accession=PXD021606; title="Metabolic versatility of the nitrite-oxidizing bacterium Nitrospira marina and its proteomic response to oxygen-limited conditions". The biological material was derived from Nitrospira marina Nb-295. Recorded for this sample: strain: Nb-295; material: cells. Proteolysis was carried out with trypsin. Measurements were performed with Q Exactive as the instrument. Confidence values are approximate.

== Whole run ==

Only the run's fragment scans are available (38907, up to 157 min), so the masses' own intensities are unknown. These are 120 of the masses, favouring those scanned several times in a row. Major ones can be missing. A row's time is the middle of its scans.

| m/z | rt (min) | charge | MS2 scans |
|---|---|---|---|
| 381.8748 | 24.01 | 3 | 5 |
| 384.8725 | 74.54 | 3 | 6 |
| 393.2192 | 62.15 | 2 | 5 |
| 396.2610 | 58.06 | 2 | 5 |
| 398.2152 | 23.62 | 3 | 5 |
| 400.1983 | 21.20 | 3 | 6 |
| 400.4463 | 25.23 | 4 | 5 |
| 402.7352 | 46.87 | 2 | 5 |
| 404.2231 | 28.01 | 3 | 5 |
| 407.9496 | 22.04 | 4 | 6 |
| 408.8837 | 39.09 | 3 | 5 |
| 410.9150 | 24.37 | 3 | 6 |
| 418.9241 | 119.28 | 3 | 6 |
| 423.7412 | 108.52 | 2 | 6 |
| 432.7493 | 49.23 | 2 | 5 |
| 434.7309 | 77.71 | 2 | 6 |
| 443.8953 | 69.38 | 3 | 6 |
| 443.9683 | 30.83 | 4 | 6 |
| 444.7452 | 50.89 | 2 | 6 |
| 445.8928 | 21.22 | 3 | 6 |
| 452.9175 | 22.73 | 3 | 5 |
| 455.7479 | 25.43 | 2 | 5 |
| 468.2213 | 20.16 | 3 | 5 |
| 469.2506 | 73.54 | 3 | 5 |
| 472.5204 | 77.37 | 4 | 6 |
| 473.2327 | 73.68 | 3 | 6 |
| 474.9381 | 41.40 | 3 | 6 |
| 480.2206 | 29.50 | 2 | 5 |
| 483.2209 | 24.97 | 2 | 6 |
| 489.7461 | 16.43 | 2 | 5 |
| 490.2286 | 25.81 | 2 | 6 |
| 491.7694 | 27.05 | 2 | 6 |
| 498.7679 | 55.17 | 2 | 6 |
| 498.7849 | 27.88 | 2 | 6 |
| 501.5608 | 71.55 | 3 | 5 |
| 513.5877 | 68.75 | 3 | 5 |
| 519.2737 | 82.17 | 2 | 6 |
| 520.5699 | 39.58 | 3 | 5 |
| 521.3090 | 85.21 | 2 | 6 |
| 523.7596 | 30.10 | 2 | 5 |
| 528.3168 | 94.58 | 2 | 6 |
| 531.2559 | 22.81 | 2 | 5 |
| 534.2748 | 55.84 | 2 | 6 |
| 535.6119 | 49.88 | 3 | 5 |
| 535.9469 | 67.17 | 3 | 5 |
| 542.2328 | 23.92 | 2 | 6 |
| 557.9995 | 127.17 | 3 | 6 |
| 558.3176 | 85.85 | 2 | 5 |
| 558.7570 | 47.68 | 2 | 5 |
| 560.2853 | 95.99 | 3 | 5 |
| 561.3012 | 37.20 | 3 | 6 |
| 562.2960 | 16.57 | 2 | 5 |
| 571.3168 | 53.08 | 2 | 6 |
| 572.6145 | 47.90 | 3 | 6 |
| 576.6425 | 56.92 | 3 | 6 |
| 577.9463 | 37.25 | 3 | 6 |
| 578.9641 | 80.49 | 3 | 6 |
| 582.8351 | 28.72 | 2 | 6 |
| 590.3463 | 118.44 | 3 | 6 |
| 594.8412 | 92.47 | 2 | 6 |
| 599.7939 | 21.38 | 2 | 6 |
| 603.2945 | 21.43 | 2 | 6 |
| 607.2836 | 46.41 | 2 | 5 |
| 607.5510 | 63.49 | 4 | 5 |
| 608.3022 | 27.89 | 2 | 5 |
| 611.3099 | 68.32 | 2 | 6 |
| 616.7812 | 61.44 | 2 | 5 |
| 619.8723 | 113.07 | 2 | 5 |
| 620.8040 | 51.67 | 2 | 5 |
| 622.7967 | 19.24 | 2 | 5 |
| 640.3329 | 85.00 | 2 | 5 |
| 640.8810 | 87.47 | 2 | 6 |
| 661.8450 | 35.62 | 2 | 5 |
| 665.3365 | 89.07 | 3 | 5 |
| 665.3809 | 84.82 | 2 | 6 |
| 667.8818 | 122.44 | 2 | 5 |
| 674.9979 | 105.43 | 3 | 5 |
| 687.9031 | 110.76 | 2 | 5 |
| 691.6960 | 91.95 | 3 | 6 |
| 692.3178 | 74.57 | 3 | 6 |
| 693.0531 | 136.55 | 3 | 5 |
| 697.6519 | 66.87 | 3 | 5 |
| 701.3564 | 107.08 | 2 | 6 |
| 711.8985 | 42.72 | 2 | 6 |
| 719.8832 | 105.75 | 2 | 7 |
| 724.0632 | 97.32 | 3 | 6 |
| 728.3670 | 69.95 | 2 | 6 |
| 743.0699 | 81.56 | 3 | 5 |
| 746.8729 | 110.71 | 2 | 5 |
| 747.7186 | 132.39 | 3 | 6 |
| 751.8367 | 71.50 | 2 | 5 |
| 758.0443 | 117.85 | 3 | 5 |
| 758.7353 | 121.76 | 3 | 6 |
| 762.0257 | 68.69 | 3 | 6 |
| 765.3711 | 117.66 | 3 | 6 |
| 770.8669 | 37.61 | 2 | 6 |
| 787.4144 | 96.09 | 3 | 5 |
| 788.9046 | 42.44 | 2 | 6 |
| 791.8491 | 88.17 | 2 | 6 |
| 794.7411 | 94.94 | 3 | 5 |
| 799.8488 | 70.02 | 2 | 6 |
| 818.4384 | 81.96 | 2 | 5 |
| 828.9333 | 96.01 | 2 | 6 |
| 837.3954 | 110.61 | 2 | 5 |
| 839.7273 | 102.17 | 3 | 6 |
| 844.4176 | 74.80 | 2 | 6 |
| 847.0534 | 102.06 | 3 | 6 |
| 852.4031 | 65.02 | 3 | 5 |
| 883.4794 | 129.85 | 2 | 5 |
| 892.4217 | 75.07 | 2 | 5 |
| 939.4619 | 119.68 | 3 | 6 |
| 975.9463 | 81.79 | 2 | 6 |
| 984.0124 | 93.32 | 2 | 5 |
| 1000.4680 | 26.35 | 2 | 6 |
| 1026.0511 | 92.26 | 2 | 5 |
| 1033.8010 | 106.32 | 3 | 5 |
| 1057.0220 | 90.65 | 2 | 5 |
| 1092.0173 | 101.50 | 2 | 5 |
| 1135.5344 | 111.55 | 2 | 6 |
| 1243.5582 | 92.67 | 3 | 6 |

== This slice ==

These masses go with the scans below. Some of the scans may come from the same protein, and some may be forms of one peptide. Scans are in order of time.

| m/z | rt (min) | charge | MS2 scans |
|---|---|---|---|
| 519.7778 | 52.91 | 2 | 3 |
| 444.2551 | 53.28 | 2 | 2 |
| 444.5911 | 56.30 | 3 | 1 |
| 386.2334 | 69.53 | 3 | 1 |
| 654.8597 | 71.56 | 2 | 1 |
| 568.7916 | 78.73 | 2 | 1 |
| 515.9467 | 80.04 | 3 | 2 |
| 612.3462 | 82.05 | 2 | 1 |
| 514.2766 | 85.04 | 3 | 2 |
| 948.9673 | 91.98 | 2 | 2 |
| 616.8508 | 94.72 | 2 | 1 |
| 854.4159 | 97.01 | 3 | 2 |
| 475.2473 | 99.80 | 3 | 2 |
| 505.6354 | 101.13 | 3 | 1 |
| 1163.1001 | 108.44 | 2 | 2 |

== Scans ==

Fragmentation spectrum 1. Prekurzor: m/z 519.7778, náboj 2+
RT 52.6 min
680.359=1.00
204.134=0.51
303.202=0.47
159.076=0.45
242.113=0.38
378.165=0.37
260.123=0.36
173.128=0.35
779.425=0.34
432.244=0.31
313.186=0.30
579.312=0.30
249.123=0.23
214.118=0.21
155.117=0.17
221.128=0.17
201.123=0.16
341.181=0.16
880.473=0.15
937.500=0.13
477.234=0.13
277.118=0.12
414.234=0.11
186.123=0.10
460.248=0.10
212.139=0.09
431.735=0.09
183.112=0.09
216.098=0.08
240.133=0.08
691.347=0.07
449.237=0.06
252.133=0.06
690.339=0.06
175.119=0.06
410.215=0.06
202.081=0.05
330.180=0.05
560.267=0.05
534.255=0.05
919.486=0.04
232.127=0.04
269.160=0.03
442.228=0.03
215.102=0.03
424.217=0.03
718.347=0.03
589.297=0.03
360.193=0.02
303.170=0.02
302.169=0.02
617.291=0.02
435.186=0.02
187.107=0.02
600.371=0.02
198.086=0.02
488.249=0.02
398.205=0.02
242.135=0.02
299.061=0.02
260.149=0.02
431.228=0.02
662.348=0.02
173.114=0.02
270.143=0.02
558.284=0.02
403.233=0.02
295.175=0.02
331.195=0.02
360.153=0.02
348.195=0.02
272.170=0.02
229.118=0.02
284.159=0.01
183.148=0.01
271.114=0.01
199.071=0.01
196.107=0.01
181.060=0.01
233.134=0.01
What each peak is: 204.134 [y2 +GK], 303.202 [y3 +V], 432.244 [y4 +E], 579.312 [y5 +F], 680.359 [y6 +T], 779.425 [y7 +V], 880.473 [y8 +T], 937.500 [y9 +G], 159.076 [b2 +TG], 260.123 [b3 +T], 186.123 [y2-H2O], 187.107 [y2-NH3], 414.234 [y4-H2O], 662.348 [y6-H2O], 431.735 [y8-H2O 2+], 919.486 [y9-H2O], 242.113 [b3-H2O], 341.181 [b4-H2O], 442.228 [b5-H2O], 589.297 [b6-H2O], 232.127 [a3], 173.128 [int. TV-CO], 183.112 [int. TV-H2O], 201.123 [int. TV], 221.128 [int. TF-CO], 229.118 [int. EV], 249.123 [int. TF], 277.118 [int. FE], 284.159 [int. TVT-H2O], 302.169 [int. TVT], 360.153 [int. TFE-H2O], 378.165 [int. TFE], 449.237 [int. TVTF], 477.234 [int. VTFE]
ID: TGTVTFEVGK (prob. 99%)
From: Large ribosomal subunit protein uL1 (rplA, A0A0K2G9K8, Nitrospira moscoviensis)

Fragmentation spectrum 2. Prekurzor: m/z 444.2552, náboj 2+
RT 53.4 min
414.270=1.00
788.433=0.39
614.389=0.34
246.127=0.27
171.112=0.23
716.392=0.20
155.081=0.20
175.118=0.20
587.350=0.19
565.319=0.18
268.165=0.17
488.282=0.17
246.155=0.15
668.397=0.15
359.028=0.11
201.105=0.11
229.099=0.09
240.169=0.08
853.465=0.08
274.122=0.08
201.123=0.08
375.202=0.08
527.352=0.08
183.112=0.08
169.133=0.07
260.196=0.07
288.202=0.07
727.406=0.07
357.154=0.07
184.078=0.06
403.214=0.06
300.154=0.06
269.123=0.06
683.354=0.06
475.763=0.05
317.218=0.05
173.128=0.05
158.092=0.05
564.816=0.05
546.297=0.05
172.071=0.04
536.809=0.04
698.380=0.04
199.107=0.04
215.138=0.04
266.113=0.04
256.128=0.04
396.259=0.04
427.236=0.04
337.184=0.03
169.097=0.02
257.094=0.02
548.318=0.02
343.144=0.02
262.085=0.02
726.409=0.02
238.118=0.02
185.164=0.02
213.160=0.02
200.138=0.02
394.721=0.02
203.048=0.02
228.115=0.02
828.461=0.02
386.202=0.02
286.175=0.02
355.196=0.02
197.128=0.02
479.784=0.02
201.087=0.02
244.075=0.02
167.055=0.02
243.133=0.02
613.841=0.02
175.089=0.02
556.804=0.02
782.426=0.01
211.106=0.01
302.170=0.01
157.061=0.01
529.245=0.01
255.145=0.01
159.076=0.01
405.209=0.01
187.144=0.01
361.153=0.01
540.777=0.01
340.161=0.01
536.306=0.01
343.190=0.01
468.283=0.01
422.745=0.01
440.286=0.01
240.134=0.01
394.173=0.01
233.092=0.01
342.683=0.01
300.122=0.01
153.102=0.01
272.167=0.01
What each peak is: 260.196 [y2 +IK], 317.218 [y3 +G], 414.270 [y4 +P], 527.352 [y5 +L], 614.389 [y6 +S], 788.433 [y7 +C(pam)], 394.721 [y7 2+], 274.122 [b2 +VC(pam)], 361.153 [b3 +S], 396.259 [y4-H2O], 386.202 [y7-NH3 2+], 343.144 [b3-H2O], 246.127 [a2], 268.165 [int. LPG], 355.196 [int. SLPG]
ID: VC(pam)SLPGIK (prob. 90%)
From: ATP-citrate lyase, beta subunit (aclB, A0A0K2G827, Nitrospira moscoviensis)

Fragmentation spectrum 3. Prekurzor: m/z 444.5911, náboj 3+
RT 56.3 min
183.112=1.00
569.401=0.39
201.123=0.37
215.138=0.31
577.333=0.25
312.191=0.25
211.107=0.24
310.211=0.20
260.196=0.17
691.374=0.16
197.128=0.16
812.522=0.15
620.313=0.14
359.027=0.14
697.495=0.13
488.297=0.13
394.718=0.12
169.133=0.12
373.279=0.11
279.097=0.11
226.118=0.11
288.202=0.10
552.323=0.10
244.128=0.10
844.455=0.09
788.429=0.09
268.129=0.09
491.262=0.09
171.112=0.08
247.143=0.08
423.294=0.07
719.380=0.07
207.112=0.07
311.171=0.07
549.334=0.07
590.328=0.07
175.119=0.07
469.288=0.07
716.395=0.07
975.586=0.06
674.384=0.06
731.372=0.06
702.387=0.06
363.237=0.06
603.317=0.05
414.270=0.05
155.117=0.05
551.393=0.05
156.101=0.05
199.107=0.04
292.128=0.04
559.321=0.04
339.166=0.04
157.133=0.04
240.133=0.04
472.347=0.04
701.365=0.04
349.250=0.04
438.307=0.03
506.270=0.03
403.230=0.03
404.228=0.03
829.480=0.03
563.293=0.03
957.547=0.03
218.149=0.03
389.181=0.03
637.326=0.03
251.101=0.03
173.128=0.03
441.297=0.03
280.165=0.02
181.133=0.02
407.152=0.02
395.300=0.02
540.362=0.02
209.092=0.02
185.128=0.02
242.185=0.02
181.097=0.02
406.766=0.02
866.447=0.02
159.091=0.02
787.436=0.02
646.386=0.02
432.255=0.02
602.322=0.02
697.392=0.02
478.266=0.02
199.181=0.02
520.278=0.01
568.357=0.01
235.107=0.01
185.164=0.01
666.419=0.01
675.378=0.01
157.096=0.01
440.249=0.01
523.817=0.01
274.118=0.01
What each peak is: 260.196 [y2 +LK], 373.279 [y3 +L], 472.347 [y4 +V], 569.401 [y5 +P], 697.495 [y6 +K], 349.250 [y6 2+], 812.522 [y7 +D], 406.766 [y7 2+], 975.586 [y8 +Y], 488.297 [y8 2+], 523.817 [y9 2+ +A], 552.323 [y10 2+ +G], 242.185 [y2-H2O], 211.107 [b2-H2O], 268.129 [b3-H2O], 339.166 [b4-H2O], 201.123 [a2], 292.128 [int. GAY], 310.211 [int. PVL], 407.152 [int. GAYD], 423.294 [int. PVLL], 438.307 [int. KPVL], 440.249 [int. DKPV]
ID: EVGAYDKPVLLK (prob. 99%)
From: Phospho-2-dehydro-3-deoxyheptonate aldolase (aroF, A0A0K2G860, Nitrospira moscoviensis)

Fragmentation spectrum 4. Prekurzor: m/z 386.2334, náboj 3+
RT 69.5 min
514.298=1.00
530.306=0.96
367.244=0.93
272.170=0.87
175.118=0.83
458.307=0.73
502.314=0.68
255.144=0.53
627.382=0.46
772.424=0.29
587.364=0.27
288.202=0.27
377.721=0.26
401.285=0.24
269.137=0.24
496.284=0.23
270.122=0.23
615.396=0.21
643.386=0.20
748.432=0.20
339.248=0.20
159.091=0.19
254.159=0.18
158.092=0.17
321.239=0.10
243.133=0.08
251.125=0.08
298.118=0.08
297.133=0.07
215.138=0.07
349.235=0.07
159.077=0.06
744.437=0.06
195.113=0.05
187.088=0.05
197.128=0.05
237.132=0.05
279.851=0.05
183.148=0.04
What each peak is: 175.118 [y1 +R], 272.170 [y2 +P], 514.298 [y4 +EI], 627.382 [y5 +L], 254.159 [b2 +RP], 367.244 [b3 +I], 530.306 [b4 +Y], 643.386 [b5 +L], 772.424 [b6 +E], 158.092 [y1-NH3], 255.144 [y2-NH3], 496.284 [y4-H2O], 237.132 [b2-NH3], 349.235 [b3-H2O], 377.721 [b6-H2O 2+], 339.248 [a3], 502.314 [a4], 615.396 [a5], 744.437 [a6], 215.138 [int. LE-CO], 243.133 [int. LE]
ID: RPIYLEIPR (prob. 98%)
From: Pyruvate decarboxylase (cfp, A0A0K2GF34, Nitrospira moscoviensis)

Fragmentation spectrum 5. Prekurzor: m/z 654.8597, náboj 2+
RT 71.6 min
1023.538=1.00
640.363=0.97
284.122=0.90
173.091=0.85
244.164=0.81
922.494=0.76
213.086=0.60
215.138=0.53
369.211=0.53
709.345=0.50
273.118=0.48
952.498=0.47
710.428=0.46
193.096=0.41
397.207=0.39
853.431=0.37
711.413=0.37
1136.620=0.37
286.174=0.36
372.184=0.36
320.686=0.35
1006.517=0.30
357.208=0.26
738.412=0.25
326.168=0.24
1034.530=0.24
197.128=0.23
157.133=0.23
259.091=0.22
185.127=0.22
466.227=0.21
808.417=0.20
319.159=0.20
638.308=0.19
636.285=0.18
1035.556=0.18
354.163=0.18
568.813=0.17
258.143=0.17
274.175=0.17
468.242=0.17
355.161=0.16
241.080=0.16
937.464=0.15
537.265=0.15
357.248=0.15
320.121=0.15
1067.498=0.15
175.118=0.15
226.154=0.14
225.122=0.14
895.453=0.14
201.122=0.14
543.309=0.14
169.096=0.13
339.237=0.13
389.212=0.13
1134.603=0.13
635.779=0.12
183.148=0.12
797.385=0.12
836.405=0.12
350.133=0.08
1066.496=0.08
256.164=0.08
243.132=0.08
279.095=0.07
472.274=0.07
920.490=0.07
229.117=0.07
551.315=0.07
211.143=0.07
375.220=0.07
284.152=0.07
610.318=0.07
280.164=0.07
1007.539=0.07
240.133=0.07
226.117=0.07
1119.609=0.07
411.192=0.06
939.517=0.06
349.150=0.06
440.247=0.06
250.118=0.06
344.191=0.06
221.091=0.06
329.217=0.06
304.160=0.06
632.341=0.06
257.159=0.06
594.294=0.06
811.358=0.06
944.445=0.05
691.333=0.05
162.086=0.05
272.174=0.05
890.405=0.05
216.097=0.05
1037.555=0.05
What each peak is: 389.212 [y3 +NQK], 853.431 [y7], 952.498 [y8 +V], 1023.538 [y9 +A], 1136.620 [y10 +I], 568.813 [y10 2+], 173.091 [b2 +TA], 286.174 [b3 +I], 357.208 [b4 +A], 920.490 [b9], 1034.530 [b10 +N], 257.159 [y2-H2O], 258.143 [y2-NH3], 372.184 [y3-NH3], 836.405 [y7-NH3], 468.242 [y8-NH3 2+], 1006.517 [y9-NH3], 329.217 [a4], 256.164 [int. AIA]
ID: TAIAVDTIINQK and a sodium ion in place of a proton (+21.982 Da), position not fixed by the fragments (prob. 90%)
From: ATP synthase subunit alpha (atpA, A0ABM8QMB7, Nitrospira defluvii)

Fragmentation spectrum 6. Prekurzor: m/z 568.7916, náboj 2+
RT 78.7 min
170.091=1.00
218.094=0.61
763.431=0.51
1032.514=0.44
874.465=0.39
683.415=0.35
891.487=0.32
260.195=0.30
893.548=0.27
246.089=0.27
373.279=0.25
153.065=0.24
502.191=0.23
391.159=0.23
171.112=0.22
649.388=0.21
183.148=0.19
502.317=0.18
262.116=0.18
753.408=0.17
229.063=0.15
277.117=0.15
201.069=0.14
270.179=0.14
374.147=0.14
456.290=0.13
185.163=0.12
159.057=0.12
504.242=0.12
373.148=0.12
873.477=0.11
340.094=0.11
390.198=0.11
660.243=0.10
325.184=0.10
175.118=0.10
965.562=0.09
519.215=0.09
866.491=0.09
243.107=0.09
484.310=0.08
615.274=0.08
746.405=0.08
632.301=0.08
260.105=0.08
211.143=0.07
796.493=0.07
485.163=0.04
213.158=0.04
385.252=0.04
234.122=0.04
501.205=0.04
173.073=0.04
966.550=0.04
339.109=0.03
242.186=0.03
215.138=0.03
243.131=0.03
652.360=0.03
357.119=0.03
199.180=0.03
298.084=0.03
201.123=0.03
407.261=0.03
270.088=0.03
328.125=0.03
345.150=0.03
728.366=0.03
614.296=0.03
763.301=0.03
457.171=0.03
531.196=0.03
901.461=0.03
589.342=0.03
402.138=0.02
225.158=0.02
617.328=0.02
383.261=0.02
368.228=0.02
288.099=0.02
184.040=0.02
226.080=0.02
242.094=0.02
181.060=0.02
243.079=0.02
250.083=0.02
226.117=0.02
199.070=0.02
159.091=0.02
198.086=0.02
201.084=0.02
What each peak is: 260.195 [y2 +LK], 373.279 [y3 +L], 502.317 [y4 +E], 649.388 [y5 +F], 763.431 [y6 +N], 891.487 [y7 +Q], 246.089 [b2 +NM], 374.147 [b3 +Q], 242.186 [y2-H2O], 484.310 [y4-H2O], 746.405 [y6-NH3], 873.477 [y7-H2O], 874.465 [y7-NH3], 229.063 [b2-NH3], 357.119 [b3-NH3], 218.094 [a2], 373.148 [int. NFE-H2O], 390.198 [int. FEL], 391.159 [int. NFE], 504.242 [int. NFEL], 519.215 [int. QNFE]
ID: NMQNFELLK (prob. 99%)
From: Phospho-2-dehydro-3-deoxyheptonate aldolase (aroF, A0A0K2G860, Nitrospira moscoviensis)

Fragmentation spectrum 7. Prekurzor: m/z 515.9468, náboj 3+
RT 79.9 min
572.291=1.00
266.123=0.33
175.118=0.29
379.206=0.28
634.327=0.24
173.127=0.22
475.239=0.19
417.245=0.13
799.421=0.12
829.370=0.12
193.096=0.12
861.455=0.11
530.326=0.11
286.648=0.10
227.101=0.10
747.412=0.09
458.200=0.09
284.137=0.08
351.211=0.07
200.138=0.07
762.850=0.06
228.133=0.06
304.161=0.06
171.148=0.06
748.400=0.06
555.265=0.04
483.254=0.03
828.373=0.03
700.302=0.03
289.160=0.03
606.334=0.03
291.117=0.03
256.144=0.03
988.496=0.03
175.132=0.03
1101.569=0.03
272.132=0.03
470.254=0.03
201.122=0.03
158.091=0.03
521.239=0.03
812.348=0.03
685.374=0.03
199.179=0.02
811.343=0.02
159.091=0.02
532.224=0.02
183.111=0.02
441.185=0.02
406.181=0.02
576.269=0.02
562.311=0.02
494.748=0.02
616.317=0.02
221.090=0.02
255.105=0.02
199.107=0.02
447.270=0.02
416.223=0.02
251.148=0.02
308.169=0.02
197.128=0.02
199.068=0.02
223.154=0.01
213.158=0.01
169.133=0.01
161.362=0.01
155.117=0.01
What each peak is: no ion series assigned
ID: none found

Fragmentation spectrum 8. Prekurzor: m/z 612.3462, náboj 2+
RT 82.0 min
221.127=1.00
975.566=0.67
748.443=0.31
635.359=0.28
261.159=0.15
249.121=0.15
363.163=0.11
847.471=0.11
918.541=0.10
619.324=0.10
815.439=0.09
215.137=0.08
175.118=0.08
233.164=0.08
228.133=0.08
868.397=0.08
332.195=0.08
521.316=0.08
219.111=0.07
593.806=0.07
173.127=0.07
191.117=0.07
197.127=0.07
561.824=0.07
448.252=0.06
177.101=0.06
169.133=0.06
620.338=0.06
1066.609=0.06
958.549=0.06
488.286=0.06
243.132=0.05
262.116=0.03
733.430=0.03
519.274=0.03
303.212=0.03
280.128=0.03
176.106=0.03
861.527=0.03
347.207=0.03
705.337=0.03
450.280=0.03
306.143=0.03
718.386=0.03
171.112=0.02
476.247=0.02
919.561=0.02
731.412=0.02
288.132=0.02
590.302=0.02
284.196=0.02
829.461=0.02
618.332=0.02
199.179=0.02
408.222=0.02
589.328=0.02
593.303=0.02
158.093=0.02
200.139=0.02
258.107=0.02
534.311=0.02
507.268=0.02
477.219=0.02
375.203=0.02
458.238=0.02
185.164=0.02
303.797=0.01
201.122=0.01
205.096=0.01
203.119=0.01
What each peak is: no ion series assigned
ID: no peptide assigned

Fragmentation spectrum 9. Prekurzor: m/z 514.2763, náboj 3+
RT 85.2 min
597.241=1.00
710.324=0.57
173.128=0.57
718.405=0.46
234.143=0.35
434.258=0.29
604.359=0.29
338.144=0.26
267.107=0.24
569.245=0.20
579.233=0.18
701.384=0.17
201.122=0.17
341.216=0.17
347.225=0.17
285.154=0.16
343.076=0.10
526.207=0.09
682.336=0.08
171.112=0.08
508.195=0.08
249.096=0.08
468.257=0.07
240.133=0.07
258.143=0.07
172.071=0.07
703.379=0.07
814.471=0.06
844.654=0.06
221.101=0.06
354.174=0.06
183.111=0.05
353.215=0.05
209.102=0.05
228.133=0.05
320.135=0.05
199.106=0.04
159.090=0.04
What each peak is: 234.143 [y2 +SK], 347.225 [y3 +L], 434.258 [y4 +S], 604.359 [y6 +GL], 718.405 [y7 +N], 267.107 [b2 +EH], 338.144 [b3 +A], 526.207 [b5 +MG], 597.241 [b6 +A], 710.324 [b7 +I], 701.384 [y7-NH3], 249.096 [b2-H2O], 320.135 [b3-H2O], 508.195 [b5-H2O], 579.233 [b6-H2O], 569.245 [a6], 171.112 [int. GL], 172.071 [int. NG], 173.128 [int. LS-CO], 183.111 [int. LS-H2O], 201.122 [int. LS], 209.102 [int. HA], 228.133 [int. LN], 240.133 [int. GLS-H2O], 258.143 [int. GLS], 285.154 [int. LNG], 341.216 [int. ILN]
ID: EHAMGAILNGLSLSK (prob. 99%)
From: Transketolase (tkt, A0ABN7MG16, Nitrospira defluvii)

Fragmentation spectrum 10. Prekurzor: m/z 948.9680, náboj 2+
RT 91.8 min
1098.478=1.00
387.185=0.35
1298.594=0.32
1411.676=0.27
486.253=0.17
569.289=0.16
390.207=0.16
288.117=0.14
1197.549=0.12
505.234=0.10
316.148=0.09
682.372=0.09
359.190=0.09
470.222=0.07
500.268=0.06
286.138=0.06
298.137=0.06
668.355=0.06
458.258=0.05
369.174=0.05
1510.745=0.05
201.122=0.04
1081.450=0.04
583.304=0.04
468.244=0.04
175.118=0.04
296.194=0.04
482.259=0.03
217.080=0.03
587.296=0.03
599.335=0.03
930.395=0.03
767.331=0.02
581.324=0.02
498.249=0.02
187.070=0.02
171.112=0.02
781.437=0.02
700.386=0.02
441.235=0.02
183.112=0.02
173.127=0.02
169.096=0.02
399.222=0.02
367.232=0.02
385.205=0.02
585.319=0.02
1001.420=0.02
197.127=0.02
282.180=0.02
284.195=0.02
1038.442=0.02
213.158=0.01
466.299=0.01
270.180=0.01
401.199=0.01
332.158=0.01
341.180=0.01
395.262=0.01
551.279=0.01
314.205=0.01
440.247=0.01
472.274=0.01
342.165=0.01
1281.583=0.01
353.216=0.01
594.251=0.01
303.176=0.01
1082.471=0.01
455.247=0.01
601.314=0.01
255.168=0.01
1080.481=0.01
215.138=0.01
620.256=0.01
What each peak is: 175.118 [y1 +R], 303.176 [y2 +Q], 390.207 [y3 +S], 505.234 [y4 +D], 620.256 [y5 +D], 767.331 [y6 +F], 930.395 [y7 +Y], 1001.420 [y8 +A], 1098.478 [y9 +P], 1197.549 [y10 +V], 1298.594 [y11 +T], 201.122 [b2 +VT], 401.199 [b4 +EA], 500.268 [b5 +V], 599.335 [b6 +V], 700.386 [b7 +T], 1081.450 [y9-NH3], 183.112 [b2-H2O], 482.259 [b5-H2O], 581.324 [b6-H2O], 682.372 [b7-H2O], 781.437 [b8-H2O], 173.127 [a2], 472.274 [a5], 169.096 [int. PA], 171.112 [int. AV], 197.127 [int. VP], 270.180 [int. AVV], 332.158 [int. PAY], 399.222 [int. EAVV], 594.251 [int. PAYFD]
ID: VTEAVVTVPAYFDDSQR (prob. 99%)
From: Chaperone protein DnaK (dnaK, D8PE01, Nitrospira defluvii)

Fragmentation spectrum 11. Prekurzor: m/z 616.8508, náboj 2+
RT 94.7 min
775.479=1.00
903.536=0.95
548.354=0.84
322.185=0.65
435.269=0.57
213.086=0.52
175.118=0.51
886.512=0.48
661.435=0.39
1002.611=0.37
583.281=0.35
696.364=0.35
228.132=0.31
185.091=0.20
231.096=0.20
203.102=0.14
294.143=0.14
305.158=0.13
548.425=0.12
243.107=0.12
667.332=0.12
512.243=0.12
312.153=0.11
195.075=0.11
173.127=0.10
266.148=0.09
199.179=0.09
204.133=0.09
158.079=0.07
What each peak is: no ion series assigned
ID: not identified

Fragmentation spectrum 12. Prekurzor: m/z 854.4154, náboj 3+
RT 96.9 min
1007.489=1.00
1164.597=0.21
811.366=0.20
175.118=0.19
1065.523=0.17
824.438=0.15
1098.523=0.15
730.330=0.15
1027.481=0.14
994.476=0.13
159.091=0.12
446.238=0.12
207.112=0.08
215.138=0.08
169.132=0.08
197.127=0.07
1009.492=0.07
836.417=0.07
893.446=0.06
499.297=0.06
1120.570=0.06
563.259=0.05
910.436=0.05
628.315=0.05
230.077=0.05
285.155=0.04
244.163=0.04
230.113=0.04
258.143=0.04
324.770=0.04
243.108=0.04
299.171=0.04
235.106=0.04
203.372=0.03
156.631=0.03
What each peak is: 175.118 [y1 +R], 563.259 [y4 +C(cam)ID], 811.366 [y6 +TF], 910.436 [y7 +V], 1007.489 [y8 +P], 1120.570 [y9 +L], 235.106 [b2 +AY], 1027.481 [b9], 1098.523 [b10 +A], 207.112 [a2], 169.132 [int. PV-CO], 197.127 [int. PV], 230.113 [int. TQ], 243.108 [int. QN]
ID: AYDQVVHDVATQNLPVTFC(cam)IDR (prob. 90%)
From: 1-deoxy-D-xylulose-5-phosphate synthase (dxs, D8PBM6, Nitrospira defluvii)

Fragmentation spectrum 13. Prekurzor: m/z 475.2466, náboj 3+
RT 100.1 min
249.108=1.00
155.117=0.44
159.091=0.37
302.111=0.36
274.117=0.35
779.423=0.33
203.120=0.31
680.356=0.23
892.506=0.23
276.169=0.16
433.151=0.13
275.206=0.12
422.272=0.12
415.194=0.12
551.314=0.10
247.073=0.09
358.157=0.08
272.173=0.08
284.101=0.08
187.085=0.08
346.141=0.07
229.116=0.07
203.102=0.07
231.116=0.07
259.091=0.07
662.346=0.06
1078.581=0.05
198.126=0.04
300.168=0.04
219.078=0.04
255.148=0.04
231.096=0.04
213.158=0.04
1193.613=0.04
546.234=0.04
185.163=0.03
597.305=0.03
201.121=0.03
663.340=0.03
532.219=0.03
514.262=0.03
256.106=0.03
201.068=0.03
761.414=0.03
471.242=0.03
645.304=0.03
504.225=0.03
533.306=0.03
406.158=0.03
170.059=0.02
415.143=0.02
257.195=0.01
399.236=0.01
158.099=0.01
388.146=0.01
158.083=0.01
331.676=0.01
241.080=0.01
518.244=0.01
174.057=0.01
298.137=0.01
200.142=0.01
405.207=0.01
What each peak is: 275.206 [y2 +KK], 422.272 [y3 +F], 551.314 [y4 +E], 680.356 [y5 +E], 779.423 [y6 +V], 892.506 [y7 +L], 1078.581 [y8 +W], 1193.613 [y9 +D], 597.305 [y9 2+], 231.116 [b2 +VM], 346.141 [b3 +D], 532.219 [b4 +W], 645.304 [b5 +L], 257.195 [y2-H2O], 533.306 [y4-H2O], 662.346 [y5-H2O], 331.676 [y5-H2O 2+], 761.414 [y6-H2O], 203.120 [a2], 504.225 [a4], 358.157 [int. VEE], 388.146 [int. EEF-H2O], 399.236 [int. WLV], 405.207 [int. EFK], 406.158 [int. EEF], 415.194 [int. DWL], 433.151 [int. MDW], 471.242 [int. LVEE], 514.262 [int. DWLV], 546.234 [int. MDWL], 159.091 [immonium W]
ID: VMDWLVEEFKK (prob. 99%)
From: Chaperone protein DnaK (dnaK, D8PE01, Nitrospira defluvii)

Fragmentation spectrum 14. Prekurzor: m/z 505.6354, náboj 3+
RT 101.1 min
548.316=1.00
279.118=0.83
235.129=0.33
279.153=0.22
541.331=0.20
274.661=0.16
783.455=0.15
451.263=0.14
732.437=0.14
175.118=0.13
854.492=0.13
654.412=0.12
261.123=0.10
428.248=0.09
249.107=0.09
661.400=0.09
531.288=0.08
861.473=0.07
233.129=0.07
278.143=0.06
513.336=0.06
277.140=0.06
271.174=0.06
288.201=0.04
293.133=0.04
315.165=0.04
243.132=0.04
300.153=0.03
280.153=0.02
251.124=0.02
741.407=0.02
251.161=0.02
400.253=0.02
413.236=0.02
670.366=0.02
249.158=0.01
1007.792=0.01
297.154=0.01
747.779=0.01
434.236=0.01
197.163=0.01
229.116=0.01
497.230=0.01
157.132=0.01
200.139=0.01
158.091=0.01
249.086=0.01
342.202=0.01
What each peak is: no ion series assigned
ID: unidentified

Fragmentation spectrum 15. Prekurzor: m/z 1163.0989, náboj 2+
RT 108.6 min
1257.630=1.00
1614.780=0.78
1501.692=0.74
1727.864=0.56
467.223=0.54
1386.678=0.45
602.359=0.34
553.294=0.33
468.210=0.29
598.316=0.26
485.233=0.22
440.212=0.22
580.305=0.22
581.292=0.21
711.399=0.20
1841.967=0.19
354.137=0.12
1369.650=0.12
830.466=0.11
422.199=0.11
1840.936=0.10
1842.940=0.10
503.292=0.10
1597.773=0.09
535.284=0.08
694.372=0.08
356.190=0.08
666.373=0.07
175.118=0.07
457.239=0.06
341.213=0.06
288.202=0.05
What each peak is: 175.118 [y1 +R], 288.202 [y2 +L], 503.292 [y4 +NT], 602.359 [y5 +V], 830.466 [y7 +LD], 1257.630 [y11], 1386.678 [y12 +E], 1501.692 [y13 +D], 1614.780 [y14 +L], 1727.864 [y15 +I], 1840.936 [y16 +I], 485.233 [b5], 598.316 [b6 +I], 711.399 [b7 +I], 1369.650 [y12-NH3], 1597.773 [y14-NH3], 354.137 [b4-H2O], 467.223 [b5-H2O], 468.210 [b5-NH3], 580.305 [b6-H2O], 581.292 [b6-NH3], 694.372 [b7-NH3], 457.239 [a5], 341.213 [int. NLI], 356.190 [int. GANL]
ID: EGANLIILDEPTNDLDVNTLR (prob. 99%)
From: Energy-dependent translational throttle protein EttA (ettA, A0ABM8QRQ6, Nitrospira defluvii)

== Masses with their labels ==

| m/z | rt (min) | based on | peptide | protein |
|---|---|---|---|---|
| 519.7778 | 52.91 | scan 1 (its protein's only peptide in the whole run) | TGTVTFEVGK | rplA (rests on one peptide) |
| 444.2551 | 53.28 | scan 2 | VC(pam)SLPGIK | aclB |
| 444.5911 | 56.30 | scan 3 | EVGAYDKPVLLK | aroF |
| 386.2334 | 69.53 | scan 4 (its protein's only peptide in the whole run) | RPIYLEIPR | cfp (rests on one peptide) |
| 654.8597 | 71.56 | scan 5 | TAIAVDTIINQK with a sodium ion in place of a proton (+21.982 Da) (unlocalised) | atpA |
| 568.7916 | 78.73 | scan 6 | NMQNFELLK | aroF |
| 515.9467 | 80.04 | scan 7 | no label | - |
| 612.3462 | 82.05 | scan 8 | no label | - |
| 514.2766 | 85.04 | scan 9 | EHAMGAILNGLSLSK | tkt |
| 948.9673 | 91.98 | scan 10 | VTEAVVTVPAYFDDSQR | dnaK |
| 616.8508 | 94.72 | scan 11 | no label | - |
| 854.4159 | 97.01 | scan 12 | AYDQVVHDVATQNLPVTFC(cam)IDR | dxs |
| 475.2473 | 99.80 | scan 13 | VMDWLVEEFKK | dnaK |
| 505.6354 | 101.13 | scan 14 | no label | - |
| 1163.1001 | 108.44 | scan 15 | EGANLIILDEPTNDLDVNTLR | ettA |

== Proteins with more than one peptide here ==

- Scans 3 and 6: 2 peptides of Phospho-2-dehydro-3-deoxyheptonate aldolase (aroF, A0A0K2G860, Nitrospira moscoviensis). These scans cover residues 187-207 of its 337 residues.
- Scans 10 and 13: 2 peptides of Chaperone protein DnaK (dnaK, D8PE01, Nitrospira defluvii). These scans cover residues 135-151 and 231-241 of its 643 residues.